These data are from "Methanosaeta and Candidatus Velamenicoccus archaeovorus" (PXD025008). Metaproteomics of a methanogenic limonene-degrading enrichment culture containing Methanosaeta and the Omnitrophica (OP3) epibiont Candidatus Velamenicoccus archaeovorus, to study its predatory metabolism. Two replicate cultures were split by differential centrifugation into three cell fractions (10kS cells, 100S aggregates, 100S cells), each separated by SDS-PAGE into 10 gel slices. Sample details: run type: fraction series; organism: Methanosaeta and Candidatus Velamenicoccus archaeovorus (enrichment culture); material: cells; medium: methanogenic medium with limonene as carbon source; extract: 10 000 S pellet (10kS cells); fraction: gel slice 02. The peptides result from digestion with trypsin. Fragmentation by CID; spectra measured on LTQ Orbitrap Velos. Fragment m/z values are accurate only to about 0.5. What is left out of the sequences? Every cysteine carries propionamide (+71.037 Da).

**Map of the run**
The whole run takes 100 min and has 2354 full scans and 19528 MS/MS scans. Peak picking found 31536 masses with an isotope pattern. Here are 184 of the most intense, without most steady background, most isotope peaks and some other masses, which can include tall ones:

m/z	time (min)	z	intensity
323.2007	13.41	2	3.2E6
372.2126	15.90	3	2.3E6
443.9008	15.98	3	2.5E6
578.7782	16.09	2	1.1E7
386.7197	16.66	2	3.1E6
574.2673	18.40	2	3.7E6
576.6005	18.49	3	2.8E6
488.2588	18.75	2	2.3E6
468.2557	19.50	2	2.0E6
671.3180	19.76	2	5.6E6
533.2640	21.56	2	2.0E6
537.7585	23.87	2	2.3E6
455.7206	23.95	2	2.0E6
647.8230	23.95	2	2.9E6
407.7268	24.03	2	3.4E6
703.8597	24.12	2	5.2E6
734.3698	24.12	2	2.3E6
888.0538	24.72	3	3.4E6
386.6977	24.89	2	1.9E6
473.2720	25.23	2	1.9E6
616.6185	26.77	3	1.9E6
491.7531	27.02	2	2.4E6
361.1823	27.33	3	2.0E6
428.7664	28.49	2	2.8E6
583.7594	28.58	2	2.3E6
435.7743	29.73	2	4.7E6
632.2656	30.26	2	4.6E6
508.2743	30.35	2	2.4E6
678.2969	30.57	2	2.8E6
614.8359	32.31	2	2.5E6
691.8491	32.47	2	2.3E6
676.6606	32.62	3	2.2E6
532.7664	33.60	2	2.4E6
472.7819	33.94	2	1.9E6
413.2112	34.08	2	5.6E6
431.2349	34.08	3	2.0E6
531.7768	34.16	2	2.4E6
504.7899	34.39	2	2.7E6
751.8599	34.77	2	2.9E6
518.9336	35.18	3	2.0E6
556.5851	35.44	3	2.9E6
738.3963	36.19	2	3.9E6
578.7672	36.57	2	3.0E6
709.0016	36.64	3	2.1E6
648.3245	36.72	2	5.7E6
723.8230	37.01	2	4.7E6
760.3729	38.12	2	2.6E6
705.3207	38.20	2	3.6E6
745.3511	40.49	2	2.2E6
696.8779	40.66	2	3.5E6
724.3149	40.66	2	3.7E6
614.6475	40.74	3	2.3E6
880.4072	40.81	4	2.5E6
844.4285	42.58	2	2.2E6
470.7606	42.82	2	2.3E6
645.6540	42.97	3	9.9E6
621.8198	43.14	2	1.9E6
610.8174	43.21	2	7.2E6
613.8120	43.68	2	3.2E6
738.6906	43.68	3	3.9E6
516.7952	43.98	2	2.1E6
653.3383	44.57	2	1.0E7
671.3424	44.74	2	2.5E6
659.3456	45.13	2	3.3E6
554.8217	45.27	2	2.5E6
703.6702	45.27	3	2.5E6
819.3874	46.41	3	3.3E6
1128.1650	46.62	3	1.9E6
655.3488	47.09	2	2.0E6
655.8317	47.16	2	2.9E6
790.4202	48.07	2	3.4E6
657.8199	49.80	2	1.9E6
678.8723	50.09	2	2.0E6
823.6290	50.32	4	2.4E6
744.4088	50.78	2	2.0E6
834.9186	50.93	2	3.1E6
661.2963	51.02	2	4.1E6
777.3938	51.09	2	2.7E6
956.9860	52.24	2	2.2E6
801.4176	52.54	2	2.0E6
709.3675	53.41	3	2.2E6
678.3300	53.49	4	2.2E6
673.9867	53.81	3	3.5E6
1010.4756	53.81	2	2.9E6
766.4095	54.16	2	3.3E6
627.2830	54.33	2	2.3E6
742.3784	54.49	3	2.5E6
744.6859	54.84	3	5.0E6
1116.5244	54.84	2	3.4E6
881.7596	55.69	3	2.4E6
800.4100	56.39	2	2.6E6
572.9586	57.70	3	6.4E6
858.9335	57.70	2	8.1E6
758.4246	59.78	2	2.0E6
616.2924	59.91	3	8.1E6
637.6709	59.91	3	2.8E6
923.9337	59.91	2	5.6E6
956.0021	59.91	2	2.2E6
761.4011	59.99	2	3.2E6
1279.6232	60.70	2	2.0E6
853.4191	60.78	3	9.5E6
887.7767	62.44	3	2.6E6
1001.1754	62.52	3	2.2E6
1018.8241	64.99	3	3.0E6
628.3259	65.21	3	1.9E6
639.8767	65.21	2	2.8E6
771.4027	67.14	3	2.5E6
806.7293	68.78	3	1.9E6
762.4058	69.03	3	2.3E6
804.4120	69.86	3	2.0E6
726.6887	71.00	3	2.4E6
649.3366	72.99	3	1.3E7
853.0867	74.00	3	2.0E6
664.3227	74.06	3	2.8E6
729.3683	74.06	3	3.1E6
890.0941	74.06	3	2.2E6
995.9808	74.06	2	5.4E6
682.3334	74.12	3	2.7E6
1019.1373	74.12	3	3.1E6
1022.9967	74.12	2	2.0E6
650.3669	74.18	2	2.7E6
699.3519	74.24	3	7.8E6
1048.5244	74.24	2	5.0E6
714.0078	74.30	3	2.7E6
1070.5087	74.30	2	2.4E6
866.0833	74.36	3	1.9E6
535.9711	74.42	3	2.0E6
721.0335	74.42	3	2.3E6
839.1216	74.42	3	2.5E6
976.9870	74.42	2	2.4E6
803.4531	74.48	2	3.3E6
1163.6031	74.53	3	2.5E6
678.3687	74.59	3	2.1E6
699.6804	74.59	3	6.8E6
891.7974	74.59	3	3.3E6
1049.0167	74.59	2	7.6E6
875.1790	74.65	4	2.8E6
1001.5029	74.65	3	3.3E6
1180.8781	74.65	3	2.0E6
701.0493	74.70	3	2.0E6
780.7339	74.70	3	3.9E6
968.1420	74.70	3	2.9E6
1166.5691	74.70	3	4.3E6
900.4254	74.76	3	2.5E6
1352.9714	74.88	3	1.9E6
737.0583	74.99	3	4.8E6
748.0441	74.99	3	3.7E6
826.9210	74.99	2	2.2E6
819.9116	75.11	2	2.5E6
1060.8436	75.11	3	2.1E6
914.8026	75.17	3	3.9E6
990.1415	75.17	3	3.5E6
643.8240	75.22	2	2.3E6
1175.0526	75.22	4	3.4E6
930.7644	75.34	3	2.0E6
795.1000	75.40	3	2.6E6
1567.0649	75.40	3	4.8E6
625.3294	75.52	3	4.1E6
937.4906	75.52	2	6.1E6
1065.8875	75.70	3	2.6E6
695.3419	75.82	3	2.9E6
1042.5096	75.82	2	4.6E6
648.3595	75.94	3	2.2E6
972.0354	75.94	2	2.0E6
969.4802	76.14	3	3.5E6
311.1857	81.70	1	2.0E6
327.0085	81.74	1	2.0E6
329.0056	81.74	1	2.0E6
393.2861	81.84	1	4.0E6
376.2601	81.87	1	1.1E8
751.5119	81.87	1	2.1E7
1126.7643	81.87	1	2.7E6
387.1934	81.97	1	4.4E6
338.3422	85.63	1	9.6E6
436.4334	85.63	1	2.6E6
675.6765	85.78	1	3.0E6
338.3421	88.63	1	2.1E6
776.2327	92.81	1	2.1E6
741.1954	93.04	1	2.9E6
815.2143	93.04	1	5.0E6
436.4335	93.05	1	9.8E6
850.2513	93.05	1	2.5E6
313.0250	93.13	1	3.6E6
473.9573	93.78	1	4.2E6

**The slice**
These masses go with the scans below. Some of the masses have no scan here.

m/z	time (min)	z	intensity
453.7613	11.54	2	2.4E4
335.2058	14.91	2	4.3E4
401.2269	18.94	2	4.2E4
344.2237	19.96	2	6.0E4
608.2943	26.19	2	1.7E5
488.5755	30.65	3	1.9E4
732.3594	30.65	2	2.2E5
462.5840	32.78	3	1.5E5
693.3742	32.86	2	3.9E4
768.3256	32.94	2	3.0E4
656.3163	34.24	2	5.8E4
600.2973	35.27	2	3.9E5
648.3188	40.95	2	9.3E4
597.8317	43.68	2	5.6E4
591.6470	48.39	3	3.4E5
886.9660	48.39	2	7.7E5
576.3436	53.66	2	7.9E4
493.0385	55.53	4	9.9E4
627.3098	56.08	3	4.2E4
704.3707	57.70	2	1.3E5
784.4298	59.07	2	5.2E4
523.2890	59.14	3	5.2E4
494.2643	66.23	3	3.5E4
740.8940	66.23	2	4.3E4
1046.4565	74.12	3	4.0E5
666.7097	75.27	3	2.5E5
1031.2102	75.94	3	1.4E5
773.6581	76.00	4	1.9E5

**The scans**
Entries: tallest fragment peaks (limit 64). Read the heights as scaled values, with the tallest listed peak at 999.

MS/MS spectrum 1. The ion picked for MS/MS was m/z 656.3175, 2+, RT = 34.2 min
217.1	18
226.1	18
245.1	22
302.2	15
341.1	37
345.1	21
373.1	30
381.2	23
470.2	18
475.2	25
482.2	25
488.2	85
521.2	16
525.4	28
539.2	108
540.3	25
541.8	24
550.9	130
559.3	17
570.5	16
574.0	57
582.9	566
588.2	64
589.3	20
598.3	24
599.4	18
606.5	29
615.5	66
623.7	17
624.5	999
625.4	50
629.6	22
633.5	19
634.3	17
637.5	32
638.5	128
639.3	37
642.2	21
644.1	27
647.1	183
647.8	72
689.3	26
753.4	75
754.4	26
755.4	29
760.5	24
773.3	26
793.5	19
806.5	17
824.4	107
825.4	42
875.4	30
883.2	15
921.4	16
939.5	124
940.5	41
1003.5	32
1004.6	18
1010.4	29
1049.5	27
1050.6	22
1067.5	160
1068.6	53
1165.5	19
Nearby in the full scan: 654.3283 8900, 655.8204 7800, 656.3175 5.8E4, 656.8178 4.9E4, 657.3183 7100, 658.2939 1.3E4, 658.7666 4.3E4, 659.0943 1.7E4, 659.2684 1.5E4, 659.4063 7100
First choice: FPGADATLGTSM[+15.9949]K
Confidence: almost certain, 99%
Fragment ions: 381.2 (y3); 482.2 (y4); 539.2 (y5); 753.4 (y7); 824.4 (y8); 939.5 (y9); 1010.4 (y10); 1067.5 (y11); 582.9 (y12^2+); 245.1 (b2); 302.2 (b3); 373.1 (b4); 488.2 (b5); 773.3 (b8); 1165.5 (b12); 921.4 (y9-H2O); 1049.5 (y11-H2O); 642.2 (b7-H2O); 755.4 (b8-H2O); 217.1 (a2); 345.1 (a4); 647.1 (prec-H2O^2+); 540.3 (y5 M+1); 754.4 (y7 M+1); 825.4 (y8 M+1); 940.5 (y9 M+1); 1050.6 (y11-H2O M+1); 1068.6 (y11 M+1)

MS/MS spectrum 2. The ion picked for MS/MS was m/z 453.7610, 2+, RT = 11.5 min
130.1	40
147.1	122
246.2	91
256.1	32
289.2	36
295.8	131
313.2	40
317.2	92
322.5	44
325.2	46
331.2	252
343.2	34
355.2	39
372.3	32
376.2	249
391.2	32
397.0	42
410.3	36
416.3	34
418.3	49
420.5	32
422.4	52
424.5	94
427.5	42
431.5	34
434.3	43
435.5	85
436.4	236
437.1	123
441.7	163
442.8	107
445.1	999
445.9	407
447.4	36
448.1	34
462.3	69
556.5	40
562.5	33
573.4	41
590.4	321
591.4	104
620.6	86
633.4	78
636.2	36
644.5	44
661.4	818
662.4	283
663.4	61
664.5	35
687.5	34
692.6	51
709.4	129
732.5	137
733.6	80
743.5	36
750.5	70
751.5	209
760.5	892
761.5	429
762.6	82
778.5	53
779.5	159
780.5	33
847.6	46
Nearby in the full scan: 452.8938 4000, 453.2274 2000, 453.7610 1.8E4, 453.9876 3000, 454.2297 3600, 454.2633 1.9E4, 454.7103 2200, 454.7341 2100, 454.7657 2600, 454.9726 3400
First choice: RSFAQAVK
Confidence: almost certain, 99%
Fragment ions: 147.1 (y1); 246.2 (y2); 317.2 (y3); 750.5 (y7); 391.2 (b3); 462.3 (b4); 590.4 (b5); 295.8 (b5^2+); 661.4 (b6); 331.2 (b6^2+); 760.5 (b7); 130.1 (y1-NH3); 573.4 (b5-NH3); 644.5 (b6-NH3); 743.5 (b7-NH3); 732.5 (y7-H2O or a7); 591.4 (b5 M+1); 662.4 (b6 M+1); 761.5 (b7 M+1)

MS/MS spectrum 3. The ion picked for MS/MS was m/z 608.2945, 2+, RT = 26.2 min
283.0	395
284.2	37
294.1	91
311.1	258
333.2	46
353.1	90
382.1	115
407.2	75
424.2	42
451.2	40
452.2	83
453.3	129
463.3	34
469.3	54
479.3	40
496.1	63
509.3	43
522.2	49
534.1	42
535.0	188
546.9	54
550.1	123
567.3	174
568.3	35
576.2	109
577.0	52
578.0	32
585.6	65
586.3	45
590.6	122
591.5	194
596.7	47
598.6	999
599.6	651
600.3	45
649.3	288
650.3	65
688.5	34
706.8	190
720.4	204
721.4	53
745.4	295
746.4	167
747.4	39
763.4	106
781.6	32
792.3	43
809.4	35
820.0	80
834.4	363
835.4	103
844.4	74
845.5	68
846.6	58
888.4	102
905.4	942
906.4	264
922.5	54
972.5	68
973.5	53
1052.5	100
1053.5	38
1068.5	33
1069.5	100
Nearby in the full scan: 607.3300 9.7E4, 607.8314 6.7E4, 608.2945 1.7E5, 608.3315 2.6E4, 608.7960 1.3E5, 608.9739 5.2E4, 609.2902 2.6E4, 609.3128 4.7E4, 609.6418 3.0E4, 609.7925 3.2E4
First choice: FYANANQIM[+15.9949]K
Confidence: almost certain, 99%
Fragment ions: 294.1 (y2); 407.2 (y3); 649.3 (y5); 720.4 (y6); 834.4 (y7); 905.4 (y8); 453.3 (y8^2+); 1068.5 (y9); 535.0 (y9^2+); 311.1 (b2); 382.1 (b3); 496.1 (b4); 567.3 (b5); 809.4 (b7); 922.5 (b8); 1069.5 (b9); 888.4 (y8-NH3); 479.3 (b4-NH3); 550.1 (b5-NH3); 792.3 (b7-NH3); 1052.5 (b9-NH3); 283.0 (a2); 568.3 (b5 M+1); 650.3 (y5 M+1); 721.4 (y6 M+1); 835.4 (y7 M+1); 906.4 (y8 M+1); 1053.5 (b9-NH3 M+1)

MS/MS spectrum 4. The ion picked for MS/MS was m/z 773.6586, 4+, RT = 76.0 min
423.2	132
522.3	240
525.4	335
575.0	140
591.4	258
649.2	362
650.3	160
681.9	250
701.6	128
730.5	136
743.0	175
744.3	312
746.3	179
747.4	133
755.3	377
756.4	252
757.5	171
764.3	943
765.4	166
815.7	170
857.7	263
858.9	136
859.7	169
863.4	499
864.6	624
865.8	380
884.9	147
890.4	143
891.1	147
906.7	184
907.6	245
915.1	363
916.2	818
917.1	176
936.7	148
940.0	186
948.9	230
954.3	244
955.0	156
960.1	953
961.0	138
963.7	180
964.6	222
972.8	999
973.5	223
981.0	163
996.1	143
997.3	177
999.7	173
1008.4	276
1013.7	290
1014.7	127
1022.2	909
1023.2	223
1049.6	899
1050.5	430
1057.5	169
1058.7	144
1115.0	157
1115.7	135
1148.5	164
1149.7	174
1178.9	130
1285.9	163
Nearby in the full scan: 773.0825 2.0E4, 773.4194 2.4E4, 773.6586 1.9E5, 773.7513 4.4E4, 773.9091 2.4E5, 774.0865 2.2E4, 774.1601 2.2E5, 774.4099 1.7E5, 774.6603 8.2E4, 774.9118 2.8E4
First choice: TIADSIGAGLSLIDKNFNIVWVNQVM[+15.9949]EK
Confidence: highly likely, 90%
Fragment ions: 423.2 (y3); 522.3 (y4); 764.3 (y6); 863.4 (y7); 1049.6 (y8); 525.4 (y8^2+); 1148.5 (y9); 575.0 (y9^2+); 997.3 (y16^2+); 960.1 (y26^3+); 916.2 (b18^2+); 972.8 (b19^2+); 1022.2 (b20^2+); 1115.0 (b21^2+); 1285.9 (b24^2+); 963.7 (b19-H2O^2+); 765.4 (y6 M+1); 1050.5 (y8 M+1)

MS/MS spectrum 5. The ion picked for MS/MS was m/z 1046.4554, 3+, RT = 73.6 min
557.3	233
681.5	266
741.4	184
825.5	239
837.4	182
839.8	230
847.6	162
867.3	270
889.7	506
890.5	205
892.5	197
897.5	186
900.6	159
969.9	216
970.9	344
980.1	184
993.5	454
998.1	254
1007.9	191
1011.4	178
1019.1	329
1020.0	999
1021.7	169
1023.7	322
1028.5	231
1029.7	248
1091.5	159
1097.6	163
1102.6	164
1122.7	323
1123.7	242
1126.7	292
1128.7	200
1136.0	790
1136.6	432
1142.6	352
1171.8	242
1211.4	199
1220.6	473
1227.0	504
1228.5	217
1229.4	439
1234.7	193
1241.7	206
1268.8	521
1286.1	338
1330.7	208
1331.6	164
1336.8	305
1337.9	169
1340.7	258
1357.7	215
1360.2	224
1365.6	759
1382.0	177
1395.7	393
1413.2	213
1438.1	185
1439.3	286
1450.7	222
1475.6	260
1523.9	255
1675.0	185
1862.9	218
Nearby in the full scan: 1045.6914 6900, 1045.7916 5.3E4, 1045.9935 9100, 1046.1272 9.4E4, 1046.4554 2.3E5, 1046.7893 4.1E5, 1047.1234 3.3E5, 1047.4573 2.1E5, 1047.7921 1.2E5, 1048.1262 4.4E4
First choice: unassigned

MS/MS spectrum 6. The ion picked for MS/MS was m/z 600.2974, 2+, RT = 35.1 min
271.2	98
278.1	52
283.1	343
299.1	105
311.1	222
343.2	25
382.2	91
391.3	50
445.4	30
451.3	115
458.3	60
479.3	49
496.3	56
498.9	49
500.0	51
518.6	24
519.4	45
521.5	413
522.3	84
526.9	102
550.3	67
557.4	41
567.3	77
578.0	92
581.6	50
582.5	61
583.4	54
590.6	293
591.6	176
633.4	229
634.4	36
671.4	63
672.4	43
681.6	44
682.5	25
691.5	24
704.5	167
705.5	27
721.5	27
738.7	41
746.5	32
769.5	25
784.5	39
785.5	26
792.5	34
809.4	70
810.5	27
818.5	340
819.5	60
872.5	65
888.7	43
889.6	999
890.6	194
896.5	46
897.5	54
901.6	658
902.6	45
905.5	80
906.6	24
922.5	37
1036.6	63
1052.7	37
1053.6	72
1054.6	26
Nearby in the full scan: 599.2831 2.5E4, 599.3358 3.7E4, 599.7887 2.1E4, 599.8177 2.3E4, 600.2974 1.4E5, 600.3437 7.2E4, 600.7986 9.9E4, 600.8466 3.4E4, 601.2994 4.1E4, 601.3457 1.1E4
Relative to scan 3, the neutral mass is about 15.99 Da lighter. The peaks in common include that scan's b2, b3, b4, b5, b7 and b8. Moved by the same mass: that scan's b9 to 1053.6, y2 to 278.1, y3 to 391.3, y5 to 633.4, y6 to 704.5.
First choice: FYANANQIMK
Confidence: almost certain, 99%
Fragment ions: 278.1 (y2); 391.3 (y3); 519.4 (y4); 633.4 (y5); 704.5 (y6); 818.5 (y7); 889.6 (y8); 445.4 (y8^2+); 1052.7 (y9); 526.9 (y9^2+); 311.1 (b2); 382.2 (b3); 496.3 (b4); 567.3 (b5); 809.4 (b7); 922.5 (b8); 1053.6 (b9); 872.5 (y8-NH3); 479.3 (b4-NH3); 550.3 (b5-NH3); 792.5 (b7-NH3); 905.5 (b8-NH3); 1036.6 (b9-NH3); 283.1 (a2); 634.4 (y5 M+1); 705.5 (y6 M+1); 810.5 (b7 M+1); 819.5 (y7 M+1); 890.6 (y8 M+1); 906.6 (b8-NH3 M+1); 1054.6 (b9 M+1)

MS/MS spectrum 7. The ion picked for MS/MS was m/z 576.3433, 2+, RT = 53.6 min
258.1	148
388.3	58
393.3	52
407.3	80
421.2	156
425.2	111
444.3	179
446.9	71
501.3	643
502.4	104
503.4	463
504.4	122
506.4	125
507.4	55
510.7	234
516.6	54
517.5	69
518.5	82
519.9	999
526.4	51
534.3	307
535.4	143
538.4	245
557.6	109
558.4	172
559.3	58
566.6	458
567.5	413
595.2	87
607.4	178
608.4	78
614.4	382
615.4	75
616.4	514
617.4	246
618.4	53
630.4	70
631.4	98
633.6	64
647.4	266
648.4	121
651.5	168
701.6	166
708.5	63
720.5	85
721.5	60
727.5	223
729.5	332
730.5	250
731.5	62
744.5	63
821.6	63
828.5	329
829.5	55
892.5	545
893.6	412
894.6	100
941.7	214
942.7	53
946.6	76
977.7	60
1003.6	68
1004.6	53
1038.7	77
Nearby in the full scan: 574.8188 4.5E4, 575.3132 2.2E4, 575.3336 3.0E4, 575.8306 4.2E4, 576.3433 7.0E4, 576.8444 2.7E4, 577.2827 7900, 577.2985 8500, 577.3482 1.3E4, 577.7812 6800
First choice: IPLTLLGGPDR
Confidence: almost certain, 99%
Fragment ions: 444.3 (y4); 501.3 (y5); 614.4 (y6); 727.5 (y7); 828.5 (y8); 941.7 (y9); 1038.7 (y10); 519.9 (y10^2+); 425.2 (b4); 538.4 (b5); 651.5 (b6); 708.5 (b7); 977.7 (b10); 407.3 (b4-H2O); 633.6 (b6-H2O); 502.4 (y5 M+1); 615.4 (y6 M+1); 829.5 (y8 M+1); 942.7 (y9 M+1)

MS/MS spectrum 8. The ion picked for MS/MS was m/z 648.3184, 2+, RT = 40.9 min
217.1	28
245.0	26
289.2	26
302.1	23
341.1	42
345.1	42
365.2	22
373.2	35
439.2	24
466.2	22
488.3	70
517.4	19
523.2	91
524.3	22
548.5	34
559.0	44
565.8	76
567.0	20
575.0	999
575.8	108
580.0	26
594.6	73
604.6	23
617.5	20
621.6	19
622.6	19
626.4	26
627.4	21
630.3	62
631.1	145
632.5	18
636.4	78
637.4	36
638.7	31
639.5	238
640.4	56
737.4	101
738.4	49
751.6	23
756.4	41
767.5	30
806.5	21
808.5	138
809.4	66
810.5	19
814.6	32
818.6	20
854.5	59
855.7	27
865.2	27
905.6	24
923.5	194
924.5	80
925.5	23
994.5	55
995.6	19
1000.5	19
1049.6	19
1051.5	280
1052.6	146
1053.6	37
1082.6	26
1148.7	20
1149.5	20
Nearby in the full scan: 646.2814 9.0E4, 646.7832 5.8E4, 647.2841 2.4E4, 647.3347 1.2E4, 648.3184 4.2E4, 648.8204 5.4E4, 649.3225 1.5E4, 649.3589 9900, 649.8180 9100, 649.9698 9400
Compared with scan 1, this peptide measures about 16.00 Da lighter. The peaks in common include scan 1's b2, b3, b4 and b5. Shifted by that mass: that scan's b12 to 1149.5, y3 to 365.2, y4 to 466.2, y5 to 523.2, y7 to 737.4.
First choice: FPGADATLGTSMK
Confidence: almost certain, 99%
Fragment ions: 365.2 (y3); 466.2 (y4); 523.2 (y5); 636.4 (y6); 737.4 (y7); 808.5 (y8); 923.5 (y9); 994.5 (y10); 1051.5 (y11); 575.0 (y12^2+); 245.0 (b2); 302.1 (b3); 373.2 (b4); 488.3 (b5); 1149.5 (b12); 905.6 (y9-H2O); 1000.5 (b11-H2O); 217.1 (a2); 345.1 (a4); 639.5 (prec-H2O^2+); 524.3 (y5 M+1); 637.4 (y6 M+1); 738.4 (y7 M+1); 809.4 (y8 M+1); 924.5 (y9 M+1); 995.6 (y10 M+1); 1052.6 (y11 M+1)

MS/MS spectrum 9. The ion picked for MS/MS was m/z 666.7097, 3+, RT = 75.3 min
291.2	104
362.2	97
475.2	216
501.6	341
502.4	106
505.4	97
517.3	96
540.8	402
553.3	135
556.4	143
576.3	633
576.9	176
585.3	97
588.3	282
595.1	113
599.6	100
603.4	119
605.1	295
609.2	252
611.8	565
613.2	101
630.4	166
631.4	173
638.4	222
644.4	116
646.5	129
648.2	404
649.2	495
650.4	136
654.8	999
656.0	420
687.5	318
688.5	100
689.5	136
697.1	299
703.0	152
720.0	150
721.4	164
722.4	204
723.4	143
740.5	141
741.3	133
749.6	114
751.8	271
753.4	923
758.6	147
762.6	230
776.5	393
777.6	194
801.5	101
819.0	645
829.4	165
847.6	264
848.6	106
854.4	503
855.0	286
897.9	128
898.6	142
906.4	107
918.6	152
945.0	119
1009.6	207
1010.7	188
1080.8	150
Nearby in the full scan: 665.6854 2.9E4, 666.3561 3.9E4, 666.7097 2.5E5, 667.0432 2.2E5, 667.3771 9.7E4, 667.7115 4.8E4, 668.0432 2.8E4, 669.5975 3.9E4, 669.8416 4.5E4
First choice: TPLGLLDIDAAAASTLLASGK
Confidence: highly likely, 90%
Fragment ions: 291.2 (y3); 362.2 (y4); 475.2 (y5); 689.5 (y7); 776.5 (y8); 847.6 (y9); 918.6 (y10); 1009.6 (b10); 505.4 (b10^2+); 1080.8 (b11); 540.8 (b11^2+); 576.3 (b12^2+); 611.8 (b13^2+); 762.6 (b16^2+); 819.0 (b17^2+); 854.4 (b18^2+); 753.4 (b16-H2O^2+); 588.3 (y6 or y13^2+); 777.6 (y8 M+1); 848.6 (y9 M+1)

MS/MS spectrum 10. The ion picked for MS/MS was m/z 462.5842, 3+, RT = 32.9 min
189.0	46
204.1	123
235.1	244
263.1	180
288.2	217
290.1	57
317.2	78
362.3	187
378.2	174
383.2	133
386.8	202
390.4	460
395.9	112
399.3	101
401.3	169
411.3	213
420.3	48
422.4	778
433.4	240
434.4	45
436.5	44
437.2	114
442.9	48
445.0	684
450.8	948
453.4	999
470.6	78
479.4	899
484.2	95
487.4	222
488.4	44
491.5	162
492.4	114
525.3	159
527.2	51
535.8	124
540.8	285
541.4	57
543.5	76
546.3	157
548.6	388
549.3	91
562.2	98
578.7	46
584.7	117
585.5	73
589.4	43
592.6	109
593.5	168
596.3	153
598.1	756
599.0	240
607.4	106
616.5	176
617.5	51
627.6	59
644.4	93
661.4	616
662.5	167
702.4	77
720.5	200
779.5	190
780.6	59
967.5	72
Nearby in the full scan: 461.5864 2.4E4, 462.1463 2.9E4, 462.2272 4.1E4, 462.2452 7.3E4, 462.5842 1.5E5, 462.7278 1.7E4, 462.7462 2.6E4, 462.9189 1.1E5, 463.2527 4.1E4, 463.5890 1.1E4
First choice: EADLNAKDQLLR
Confidence: almost certain, 98%
Fragment ions: 288.2 (y2); 401.3 (y3); 644.4 (y5); 386.8 (y6^2+); 422.4 (y7^2+); 479.4 (y8^2+); 535.8 (y9^2+); 593.5 (y10^2+); 383.2 (y3-H2O); 411.3 (b4-H2O); 525.3 (b5-H2O); 967.5 (b9-H2O); 484.2 (b9-H2O^2+); 540.8 (b10-H2O^2+)

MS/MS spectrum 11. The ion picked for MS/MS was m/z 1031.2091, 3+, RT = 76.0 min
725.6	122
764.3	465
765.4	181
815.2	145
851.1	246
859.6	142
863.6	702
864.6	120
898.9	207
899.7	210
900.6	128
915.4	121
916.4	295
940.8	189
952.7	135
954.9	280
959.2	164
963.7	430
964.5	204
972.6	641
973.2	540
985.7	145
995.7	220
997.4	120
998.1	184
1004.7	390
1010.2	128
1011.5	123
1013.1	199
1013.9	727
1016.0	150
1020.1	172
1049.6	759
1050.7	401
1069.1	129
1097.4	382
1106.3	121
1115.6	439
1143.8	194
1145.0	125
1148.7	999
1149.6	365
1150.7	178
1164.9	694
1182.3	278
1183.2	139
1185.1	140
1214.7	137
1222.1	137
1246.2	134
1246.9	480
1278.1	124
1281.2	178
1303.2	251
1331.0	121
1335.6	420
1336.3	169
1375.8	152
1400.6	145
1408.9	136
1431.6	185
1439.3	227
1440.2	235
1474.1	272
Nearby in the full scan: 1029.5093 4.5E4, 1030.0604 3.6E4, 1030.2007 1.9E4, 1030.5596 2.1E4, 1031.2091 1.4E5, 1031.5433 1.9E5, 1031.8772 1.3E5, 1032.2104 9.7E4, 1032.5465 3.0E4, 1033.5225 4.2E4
Same neutral mass as scan 4, at another charge and at about the same time. Recurring here: scan 4's b18^2+, b19^2+, y6, y7, y8, y9 and y16^2+.
First choice: TIADSIGAGLSLIDKNFNIVWVNQVM[+15.9949]EK
Confidence: almost certain, 99%
Fragment ions: 764.3 (y6); 863.6 (y7); 1049.6 (y8); 1148.7 (y9); 1375.8 (y11); 940.8 (y15^2+); 997.4 (y16^2+); 1097.4 (y18^2+); 1182.3 (y20^2+); 1246.2 (y22^2+); 1439.3 (y26^2+); 899.7 (b10); 916.4 (b18^2+); 972.6 (b19^2+); 1115.6 (b21^2+); 1164.9 (b22^2+); 1222.1 (b23^2+); 1335.6 (b25^2+); 1408.9 (b26^2+); 963.7 (b19-H2O^2+); 765.4 (y6 M+1); 864.6 (y7 M+1); 900.6 (b10 M+1); 1050.7 (y8 M+1); 1149.6 (y9 M+1)

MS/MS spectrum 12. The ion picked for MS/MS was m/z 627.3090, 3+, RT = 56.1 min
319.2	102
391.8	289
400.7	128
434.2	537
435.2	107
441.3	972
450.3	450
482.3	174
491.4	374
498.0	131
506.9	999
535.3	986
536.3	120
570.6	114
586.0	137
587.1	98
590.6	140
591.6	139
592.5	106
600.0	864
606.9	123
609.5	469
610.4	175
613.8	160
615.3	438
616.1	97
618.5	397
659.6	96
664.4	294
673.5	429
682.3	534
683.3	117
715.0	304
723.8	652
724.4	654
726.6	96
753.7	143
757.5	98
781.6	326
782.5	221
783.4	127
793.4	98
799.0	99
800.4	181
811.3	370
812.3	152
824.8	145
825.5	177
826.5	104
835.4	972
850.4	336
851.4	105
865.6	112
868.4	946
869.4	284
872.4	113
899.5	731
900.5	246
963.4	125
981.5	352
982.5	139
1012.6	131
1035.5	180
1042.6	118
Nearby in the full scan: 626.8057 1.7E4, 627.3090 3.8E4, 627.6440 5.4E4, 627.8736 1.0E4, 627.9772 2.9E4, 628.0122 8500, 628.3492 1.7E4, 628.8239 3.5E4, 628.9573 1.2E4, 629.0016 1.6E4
First choice: RQDVEATVIGEFTDSGR
Confidence: almost certain, 99%
Fragment ions: 319.2 (y3); 434.2 (y4); 682.3 (y6); 811.3 (y7); 868.4 (y8); 981.5 (y9); 491.4 (y9^2+); 800.4 (b7); 400.7 (b7^2+); 899.5 (b8); 450.3 (b8^2+); 1012.6 (b9); 506.9 (b9^2+); 600.0 (b11^2+); 673.5 (b12^2+); 723.8 (b13^2+); 781.6 (b14^2+); 824.8 (b15^2+); 482.3 (y9-H2O^2+ or b4-NH3); 535.3 (y5 or b10^2+); 664.4 (b12-H2O^2+ or y6-H2O); 435.2 (y4 M+1); 683.3 (y6 M+1); 812.3 (y7 M+1); 869.4 (y8 M+1); 900.5 (b8 M+1); 982.5 (y9 M+1)

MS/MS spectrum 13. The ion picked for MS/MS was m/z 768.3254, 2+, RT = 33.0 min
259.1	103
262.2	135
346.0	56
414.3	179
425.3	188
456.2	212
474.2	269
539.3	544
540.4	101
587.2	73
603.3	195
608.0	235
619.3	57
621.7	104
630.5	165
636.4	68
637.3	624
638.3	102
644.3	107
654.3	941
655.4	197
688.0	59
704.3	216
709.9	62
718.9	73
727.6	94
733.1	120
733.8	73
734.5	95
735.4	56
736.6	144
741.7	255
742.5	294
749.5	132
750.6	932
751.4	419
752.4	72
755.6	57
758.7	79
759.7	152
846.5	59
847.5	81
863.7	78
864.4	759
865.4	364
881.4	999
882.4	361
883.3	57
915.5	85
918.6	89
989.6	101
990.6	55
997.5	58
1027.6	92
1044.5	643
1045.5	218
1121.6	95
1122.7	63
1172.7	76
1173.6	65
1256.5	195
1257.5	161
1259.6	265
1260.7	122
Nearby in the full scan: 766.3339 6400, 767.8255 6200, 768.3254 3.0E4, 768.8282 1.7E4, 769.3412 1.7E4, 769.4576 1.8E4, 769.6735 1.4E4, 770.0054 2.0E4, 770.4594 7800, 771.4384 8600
First choice: EM[+15.9949]SQYNLDNYSR
Confidence: almost certain, 99%
Fragment ions: 262.2 (y2); 425.3 (y3); 539.3 (y4); 654.3 (y5); 881.4 (y7); 1044.5 (y8); 1172.7 (y9); 1259.6 (y10); 630.5 (y10^2+); 997.5 (b8); 636.4 (y5-H2O); 259.1 (b2-H2O); 346.0 (b3-H2O); 474.2 (b4-H2O); 1256.5 (b10-H2O); 637.3 (b5-H2O or y5-NH3); 864.4 (b7-H2O or y7-NH3); 759.7 (prec-H2O^2+); 540.4 (y4 M+1); 1045.5 (y8 M+1); 1173.6 (y9 M+1); 1260.7 (y10 M+1)

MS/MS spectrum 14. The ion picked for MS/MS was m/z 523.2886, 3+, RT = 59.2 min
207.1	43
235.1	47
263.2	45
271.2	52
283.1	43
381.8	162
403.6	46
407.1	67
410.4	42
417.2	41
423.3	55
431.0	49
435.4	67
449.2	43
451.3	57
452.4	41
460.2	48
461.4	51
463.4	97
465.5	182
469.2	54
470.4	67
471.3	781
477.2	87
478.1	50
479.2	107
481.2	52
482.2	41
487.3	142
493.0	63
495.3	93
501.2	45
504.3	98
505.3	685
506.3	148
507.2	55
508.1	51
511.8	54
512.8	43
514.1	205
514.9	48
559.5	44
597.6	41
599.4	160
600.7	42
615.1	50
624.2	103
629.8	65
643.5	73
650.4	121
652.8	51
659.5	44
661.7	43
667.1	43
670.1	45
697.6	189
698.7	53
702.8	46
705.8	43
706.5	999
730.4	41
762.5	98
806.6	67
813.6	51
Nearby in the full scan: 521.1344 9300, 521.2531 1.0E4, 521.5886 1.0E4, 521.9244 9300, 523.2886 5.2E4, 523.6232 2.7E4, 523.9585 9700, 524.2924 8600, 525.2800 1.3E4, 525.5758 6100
First choice: GVPIYLYYGNPIAK
Confidence: highly likely, 90%
Fragment ions: 599.4 (y6); 762.5 (y7); 381.8 (y7^2+); 463.4 (y8^2+); 706.5 (y12^2+); 643.5 (b6); 806.6 (b7); 514.1 (b9^2+)

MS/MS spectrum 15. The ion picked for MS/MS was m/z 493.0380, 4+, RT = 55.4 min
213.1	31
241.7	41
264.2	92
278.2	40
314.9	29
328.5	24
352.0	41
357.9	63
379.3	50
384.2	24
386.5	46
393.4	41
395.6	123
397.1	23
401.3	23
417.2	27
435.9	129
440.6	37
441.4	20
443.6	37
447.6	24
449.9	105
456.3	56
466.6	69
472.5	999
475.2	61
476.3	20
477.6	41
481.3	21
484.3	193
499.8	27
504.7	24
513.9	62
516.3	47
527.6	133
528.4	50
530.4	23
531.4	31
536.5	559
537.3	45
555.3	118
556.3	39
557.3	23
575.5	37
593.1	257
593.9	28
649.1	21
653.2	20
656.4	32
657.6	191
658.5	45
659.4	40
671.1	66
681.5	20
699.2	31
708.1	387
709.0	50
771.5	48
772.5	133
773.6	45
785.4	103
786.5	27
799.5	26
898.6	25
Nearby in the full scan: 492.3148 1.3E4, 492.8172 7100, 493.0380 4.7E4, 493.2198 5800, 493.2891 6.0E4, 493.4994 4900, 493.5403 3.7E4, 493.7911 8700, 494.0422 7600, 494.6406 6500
First choice: VKDIVTELQGEKIDIIR
Confidence: almost certain, 99%
Fragment ions: 401.3 (y3); 516.3 (y4); 536.5 (y9^2+); 593.1 (y10^2+); 395.6 (y10^3+); 657.6 (y11^2+); 708.1 (y12^2+); 456.3 (b4); 555.3 (b5); 656.4 (b6); 785.4 (b7); 898.6 (b8); 449.9 (b8^2+); 472.5 (y8^2+ or y12^3+); 527.6 (y9-H2O^2+ or y9-NH3^2+); 556.3 (b5 M+1); 786.5 (b7 M+1)

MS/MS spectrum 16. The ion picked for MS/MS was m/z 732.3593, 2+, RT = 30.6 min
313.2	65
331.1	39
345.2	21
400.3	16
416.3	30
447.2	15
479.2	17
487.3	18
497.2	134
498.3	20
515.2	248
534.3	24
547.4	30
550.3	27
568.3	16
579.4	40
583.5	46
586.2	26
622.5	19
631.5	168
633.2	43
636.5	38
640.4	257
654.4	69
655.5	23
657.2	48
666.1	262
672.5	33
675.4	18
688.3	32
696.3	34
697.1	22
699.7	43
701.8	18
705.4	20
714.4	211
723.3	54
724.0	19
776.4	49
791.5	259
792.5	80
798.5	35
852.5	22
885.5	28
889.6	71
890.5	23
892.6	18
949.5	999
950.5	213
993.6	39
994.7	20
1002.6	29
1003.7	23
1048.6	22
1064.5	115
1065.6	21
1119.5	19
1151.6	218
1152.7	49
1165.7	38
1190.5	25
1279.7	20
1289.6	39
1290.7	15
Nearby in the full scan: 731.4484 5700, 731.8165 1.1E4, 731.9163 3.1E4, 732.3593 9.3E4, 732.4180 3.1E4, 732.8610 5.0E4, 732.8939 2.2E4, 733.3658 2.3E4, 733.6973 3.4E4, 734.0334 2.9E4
First choice: ALQSDPDASYAAVR
Confidence: almost certain, 99%
Fragment ions: 345.2 (y3); 416.3 (y4); 579.4 (y5); 852.5 (y8); 949.5 (y9); 1064.5 (y10); 1151.6 (y11); 640.4 (y12^2+); 313.2 (b3); 400.3 (b4); 515.2 (b5); 798.5 (b8); 885.5 (b9); 1048.6 (b10); 1119.5 (b11); 1190.5 (b12); 1289.6 (b13); 631.5 (y12-H2O^2+); 497.2 (b5-H2O); 950.5 (y9 M+1); 1065.6 (y10 M+1); 1152.7 (y11 M+1); 1290.7 (b13 M+1)

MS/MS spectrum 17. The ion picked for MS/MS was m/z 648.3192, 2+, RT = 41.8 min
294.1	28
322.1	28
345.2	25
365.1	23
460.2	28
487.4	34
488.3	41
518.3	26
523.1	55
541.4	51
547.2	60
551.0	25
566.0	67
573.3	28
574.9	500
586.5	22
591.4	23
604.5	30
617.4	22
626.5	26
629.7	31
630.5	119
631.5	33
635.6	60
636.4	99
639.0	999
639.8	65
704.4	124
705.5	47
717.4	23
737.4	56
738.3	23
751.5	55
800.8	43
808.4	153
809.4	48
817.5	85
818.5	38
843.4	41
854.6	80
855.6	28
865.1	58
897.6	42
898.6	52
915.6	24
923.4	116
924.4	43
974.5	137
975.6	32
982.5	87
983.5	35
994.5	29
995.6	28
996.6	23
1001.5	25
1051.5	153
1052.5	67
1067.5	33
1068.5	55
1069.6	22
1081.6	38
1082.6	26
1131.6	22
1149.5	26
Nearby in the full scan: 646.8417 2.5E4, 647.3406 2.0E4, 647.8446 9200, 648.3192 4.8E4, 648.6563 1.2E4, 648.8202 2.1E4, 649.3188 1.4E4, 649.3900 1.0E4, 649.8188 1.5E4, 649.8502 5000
Same precursor as scan 8. Recurring here: that scan's y3, y6, y7, y8, y9, y10, y11 and y12^2+.
First choice: FPGADATLGTSMK
Confidence: almost certain, 99%
Fragment ions: 365.1 (y3); 636.4 (y6); 737.4 (y7); 808.4 (y8); 923.4 (y9); 994.5 (y10); 1051.5 (y11); 574.9 (y12^2+); 488.3 (b5); 1149.5 (b12); 345.2 (a4); 460.2 (a5); 639.0 (prec-H2O^2+); 738.3 (y7 M+1); 809.4 (y8 M+1); 924.4 (y9 M+1); 1052.5 (y11 M+1)

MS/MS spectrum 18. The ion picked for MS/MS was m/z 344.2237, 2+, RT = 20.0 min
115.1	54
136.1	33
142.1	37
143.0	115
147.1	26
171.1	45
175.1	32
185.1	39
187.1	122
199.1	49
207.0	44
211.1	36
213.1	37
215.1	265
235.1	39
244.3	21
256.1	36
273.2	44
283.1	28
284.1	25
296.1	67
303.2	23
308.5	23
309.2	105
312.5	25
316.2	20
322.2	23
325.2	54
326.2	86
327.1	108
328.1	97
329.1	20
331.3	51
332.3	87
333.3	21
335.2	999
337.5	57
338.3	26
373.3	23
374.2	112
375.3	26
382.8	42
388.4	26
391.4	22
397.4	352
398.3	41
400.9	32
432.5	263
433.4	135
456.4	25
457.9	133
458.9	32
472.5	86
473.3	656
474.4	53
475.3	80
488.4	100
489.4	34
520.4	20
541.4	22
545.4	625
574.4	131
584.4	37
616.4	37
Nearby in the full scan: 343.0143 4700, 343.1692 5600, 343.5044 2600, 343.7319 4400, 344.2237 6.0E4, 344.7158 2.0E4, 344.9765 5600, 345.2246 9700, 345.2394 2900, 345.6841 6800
First choice: unassigned

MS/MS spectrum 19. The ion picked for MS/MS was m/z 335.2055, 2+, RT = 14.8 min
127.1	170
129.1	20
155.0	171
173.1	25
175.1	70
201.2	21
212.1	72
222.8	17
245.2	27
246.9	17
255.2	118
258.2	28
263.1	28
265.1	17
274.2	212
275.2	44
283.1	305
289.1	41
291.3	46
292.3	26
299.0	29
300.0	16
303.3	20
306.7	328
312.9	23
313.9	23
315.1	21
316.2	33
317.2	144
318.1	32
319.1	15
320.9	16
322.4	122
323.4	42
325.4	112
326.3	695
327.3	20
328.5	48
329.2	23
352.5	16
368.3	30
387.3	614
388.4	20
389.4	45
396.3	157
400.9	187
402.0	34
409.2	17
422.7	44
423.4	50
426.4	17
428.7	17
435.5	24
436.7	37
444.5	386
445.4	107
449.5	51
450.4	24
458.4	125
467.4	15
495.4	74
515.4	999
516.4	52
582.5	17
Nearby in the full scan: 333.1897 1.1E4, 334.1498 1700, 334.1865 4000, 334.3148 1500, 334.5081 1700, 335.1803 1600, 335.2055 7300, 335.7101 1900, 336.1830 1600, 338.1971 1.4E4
First choice: GPGALVR
Confidence: almost certain, 99%
Fragment ions: 175.1 (y1); 274.2 (y2); 387.3 (y3); 458.4 (y4); 515.4 (y5); 306.7 (y6^2+); 155.0 (b2); 212.1 (b3); 283.1 (b4); 396.3 (b5); 495.4 (b6); 127.1 (a2); 255.2 (a4); 326.3 (prec-H2O^2+); 388.4 (y3 M+1); 516.4 (y5 M+1)

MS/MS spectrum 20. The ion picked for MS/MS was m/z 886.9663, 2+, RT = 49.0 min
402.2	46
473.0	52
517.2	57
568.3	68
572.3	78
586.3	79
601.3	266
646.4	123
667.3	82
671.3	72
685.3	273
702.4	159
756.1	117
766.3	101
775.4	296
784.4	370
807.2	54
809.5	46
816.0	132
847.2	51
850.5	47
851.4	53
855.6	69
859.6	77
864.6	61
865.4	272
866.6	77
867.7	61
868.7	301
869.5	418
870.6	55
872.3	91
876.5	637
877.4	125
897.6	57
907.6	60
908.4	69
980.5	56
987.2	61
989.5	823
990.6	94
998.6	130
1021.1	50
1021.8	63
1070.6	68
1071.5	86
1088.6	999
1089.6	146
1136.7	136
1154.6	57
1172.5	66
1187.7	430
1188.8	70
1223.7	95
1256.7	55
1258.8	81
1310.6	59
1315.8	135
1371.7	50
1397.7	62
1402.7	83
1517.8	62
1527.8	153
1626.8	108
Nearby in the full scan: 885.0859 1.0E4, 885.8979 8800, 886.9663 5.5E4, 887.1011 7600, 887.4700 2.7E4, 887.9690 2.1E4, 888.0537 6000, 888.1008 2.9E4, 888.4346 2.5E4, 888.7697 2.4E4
First choice: AAIDSGAVVITEEDGVVK
Confidence: almost certain, 99%
Fragment ions: 402.2 (y4); 517.2 (y5); 646.4 (y6); 775.4 (y7); 876.5 (y8); 989.5 (y9); 1088.6 (y10); 1187.7 (y11); 1258.8 (y12); 1315.8 (y13); 1402.7 (y14); 702.4 (y14^2+); 1517.8 (y15); 816.0 (y16^2+); 851.4 (y17^2+); 586.3 (b7); 685.3 (b8); 784.4 (b9); 897.6 (b10); 998.6 (b11); 1256.7 (b13); 1371.7 (b14); 1527.8 (b16); 1626.8 (b17); 859.6 (y8-NH3); 1070.6 (y10-H2O); 1071.5 (y10-NH3); 568.3 (b7-H2O); 667.3 (b8-H2O); 980.5 (b11-H2O); 869.5 (a10); 877.4 (y8 M+1); 990.6 (y9 M+1); 1089.6 (y10 M+1); 1188.8 (y11 M+1)

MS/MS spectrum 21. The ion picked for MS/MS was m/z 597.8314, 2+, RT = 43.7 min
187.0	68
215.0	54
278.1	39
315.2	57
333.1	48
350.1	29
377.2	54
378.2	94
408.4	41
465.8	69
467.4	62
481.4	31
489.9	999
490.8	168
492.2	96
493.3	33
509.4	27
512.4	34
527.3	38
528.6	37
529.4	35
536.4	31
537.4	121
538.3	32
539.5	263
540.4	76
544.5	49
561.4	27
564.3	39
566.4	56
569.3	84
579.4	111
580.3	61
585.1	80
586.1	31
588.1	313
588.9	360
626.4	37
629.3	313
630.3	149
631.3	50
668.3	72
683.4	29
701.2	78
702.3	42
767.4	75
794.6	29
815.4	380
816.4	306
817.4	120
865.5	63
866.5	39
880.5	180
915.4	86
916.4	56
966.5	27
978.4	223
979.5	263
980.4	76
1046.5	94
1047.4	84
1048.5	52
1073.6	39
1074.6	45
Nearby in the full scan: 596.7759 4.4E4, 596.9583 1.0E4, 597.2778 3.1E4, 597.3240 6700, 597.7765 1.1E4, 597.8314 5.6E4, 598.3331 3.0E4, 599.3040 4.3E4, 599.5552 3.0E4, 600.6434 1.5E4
First choice: NTVLVVGYMAK
Confidence: almost certain, 98%
Fragment ions: 512.4 (y4); 569.3 (y5); 668.3 (y6); 767.4 (y7); 880.5 (y8); 979.5 (y9); 315.2 (b3); 527.3 (b5); 626.4 (b6); 683.4 (b7); 509.4 (b5-H2O); 588.9 (prec-H2O^2+); 980.4 (y9 M+1)

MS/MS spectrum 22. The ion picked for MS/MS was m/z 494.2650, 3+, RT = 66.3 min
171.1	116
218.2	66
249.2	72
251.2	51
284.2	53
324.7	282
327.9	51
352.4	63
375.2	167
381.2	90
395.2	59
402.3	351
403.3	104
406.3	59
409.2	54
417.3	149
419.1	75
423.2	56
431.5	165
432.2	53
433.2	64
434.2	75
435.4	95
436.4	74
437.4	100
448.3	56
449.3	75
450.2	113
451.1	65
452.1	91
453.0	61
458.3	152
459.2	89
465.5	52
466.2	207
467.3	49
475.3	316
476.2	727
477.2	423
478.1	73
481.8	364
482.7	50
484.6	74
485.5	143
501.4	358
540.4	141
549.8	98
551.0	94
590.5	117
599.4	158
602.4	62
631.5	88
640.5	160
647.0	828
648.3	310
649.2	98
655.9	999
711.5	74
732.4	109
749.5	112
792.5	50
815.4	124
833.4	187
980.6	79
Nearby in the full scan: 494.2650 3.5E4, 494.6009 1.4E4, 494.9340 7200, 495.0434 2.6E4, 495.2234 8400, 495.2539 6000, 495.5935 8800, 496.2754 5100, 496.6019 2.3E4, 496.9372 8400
First choice: AVIADDFTFVNLR
Confidence: almost certain, 99%
Fragment ions: 402.3 (y3); 501.4 (y4); 251.2 (y4^2+); 648.3 (y5); 324.7 (y5^2+); 749.5 (y6); 375.2 (y6^2+); 599.4 (y10^2+); 655.9 (y11^2+); 171.1 (b2); 284.2 (b3); 732.4 (b7); 833.4 (b8); 417.3 (b8^2+); 980.6 (b9); 540.4 (b10^2+); 631.5 (y5-NH3); 590.5 (y10-H2O^2+); 647.0 (y11-H2O^2+); 815.4 (b8-H2O); 481.8 (b9-H2O^2+); 403.3 (y3 M+1); 649.2 (y5 M+1)

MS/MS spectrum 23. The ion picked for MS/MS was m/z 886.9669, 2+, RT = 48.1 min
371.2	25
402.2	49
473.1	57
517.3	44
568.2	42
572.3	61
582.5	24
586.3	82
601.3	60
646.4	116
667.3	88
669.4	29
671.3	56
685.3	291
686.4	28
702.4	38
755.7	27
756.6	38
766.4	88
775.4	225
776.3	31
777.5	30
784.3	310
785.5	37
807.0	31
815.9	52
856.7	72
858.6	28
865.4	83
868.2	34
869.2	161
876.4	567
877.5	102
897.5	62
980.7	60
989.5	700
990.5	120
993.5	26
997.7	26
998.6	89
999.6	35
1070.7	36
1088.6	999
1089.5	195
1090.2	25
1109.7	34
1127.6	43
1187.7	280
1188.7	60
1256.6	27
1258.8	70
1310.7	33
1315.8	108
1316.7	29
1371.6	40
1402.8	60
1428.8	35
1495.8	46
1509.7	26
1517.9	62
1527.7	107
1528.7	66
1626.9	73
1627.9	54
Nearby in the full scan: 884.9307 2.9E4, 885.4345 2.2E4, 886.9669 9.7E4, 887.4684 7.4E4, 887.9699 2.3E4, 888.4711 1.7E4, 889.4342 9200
Same precursor as scan 20. Recurring here: that scan's y9, y10, y11, y12, y13, y14, y15 and y16^2+.
First choice: AAIDSGAVVITEEDGVVK
Confidence: almost certain, 99%
Fragment ions: 402.2 (y4); 517.3 (y5); 646.4 (y6); 775.4 (y7); 876.4 (y8); 989.5 (y9); 1088.6 (y10); 1187.7 (y11); 1258.8 (y12); 1315.8 (y13); 1402.8 (y14); 1517.9 (y15); 815.9 (y16^2+); 371.2 (b4); 586.3 (b7); 685.3 (b8); 784.3 (b9); 897.5 (b10); 998.6 (b11); 1127.6 (b12); 1256.6 (b13); 1371.6 (b14); 1428.8 (b15); 1527.7 (b16); 1626.9 (b17); 1070.7 (y10-H2O); 568.2 (b7-H2O); 667.3 (b8-H2O); 766.4 (b9-H2O); 980.7 (b11-H2O); 1109.7 (b12-H2O); 1509.7 (b16-H2O); 686.4 (b8 M+1); 776.3 (y7 M+1); 785.5 (b9 M+1); 877.5 (y8 M+1); 990.5 (y9 M+1); 999.6 (b11 M+1); 1089.5 (y10 M+1); 1188.7 (y11 M+1); 1316.7 (y13 M+1); 1528.7 (b16 M+1); 1627.9 (b17 M+1)

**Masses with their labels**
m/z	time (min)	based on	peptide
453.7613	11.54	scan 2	RSFAQAVK
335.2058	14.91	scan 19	GPGALVR
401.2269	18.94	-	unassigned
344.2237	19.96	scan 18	unassigned
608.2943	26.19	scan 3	FYANANQIM[+15.9949]K
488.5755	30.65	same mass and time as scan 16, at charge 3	ALQSDPDASYAAVR
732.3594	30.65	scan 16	ALQSDPDASYAAVR
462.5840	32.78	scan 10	EADLNAKDQLLR
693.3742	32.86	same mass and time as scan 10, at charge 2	EADLNAKDQLLR
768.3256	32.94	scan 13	EM[+15.9949]SQYNLDNYSR
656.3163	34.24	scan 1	FPGADATLGTSM[+15.9949]K
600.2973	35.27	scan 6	FYANANQIMK
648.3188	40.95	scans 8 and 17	FPGADATLGTSMK
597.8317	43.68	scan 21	NTVLVVGYMAK
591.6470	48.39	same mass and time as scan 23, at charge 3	AAIDSGAVVITEEDGVVK
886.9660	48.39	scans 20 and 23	AAIDSGAVVITEEDGVVK
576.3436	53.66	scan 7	IPLTLLGGPDR
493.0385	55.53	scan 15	VKDIVTELQGEKIDIIR
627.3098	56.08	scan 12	RQDVEATVIGEFTDSGR
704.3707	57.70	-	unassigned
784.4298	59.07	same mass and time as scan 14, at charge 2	GVPIYLYYGNPIAK
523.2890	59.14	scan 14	GVPIYLYYGNPIAK
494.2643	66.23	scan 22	AVIADDFTFVNLR
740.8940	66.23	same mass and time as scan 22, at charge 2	AVIADDFTFVNLR
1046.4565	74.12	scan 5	unassigned
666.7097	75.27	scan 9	TPLGLLDIDAAAASTLLASGK
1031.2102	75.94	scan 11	TIADSIGAGLSLIDKNFNIVWVNQVM[+15.9949]EK
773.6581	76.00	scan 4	TIADSIGAGLSLIDKNFNIVWVNQVM[+15.9949]EK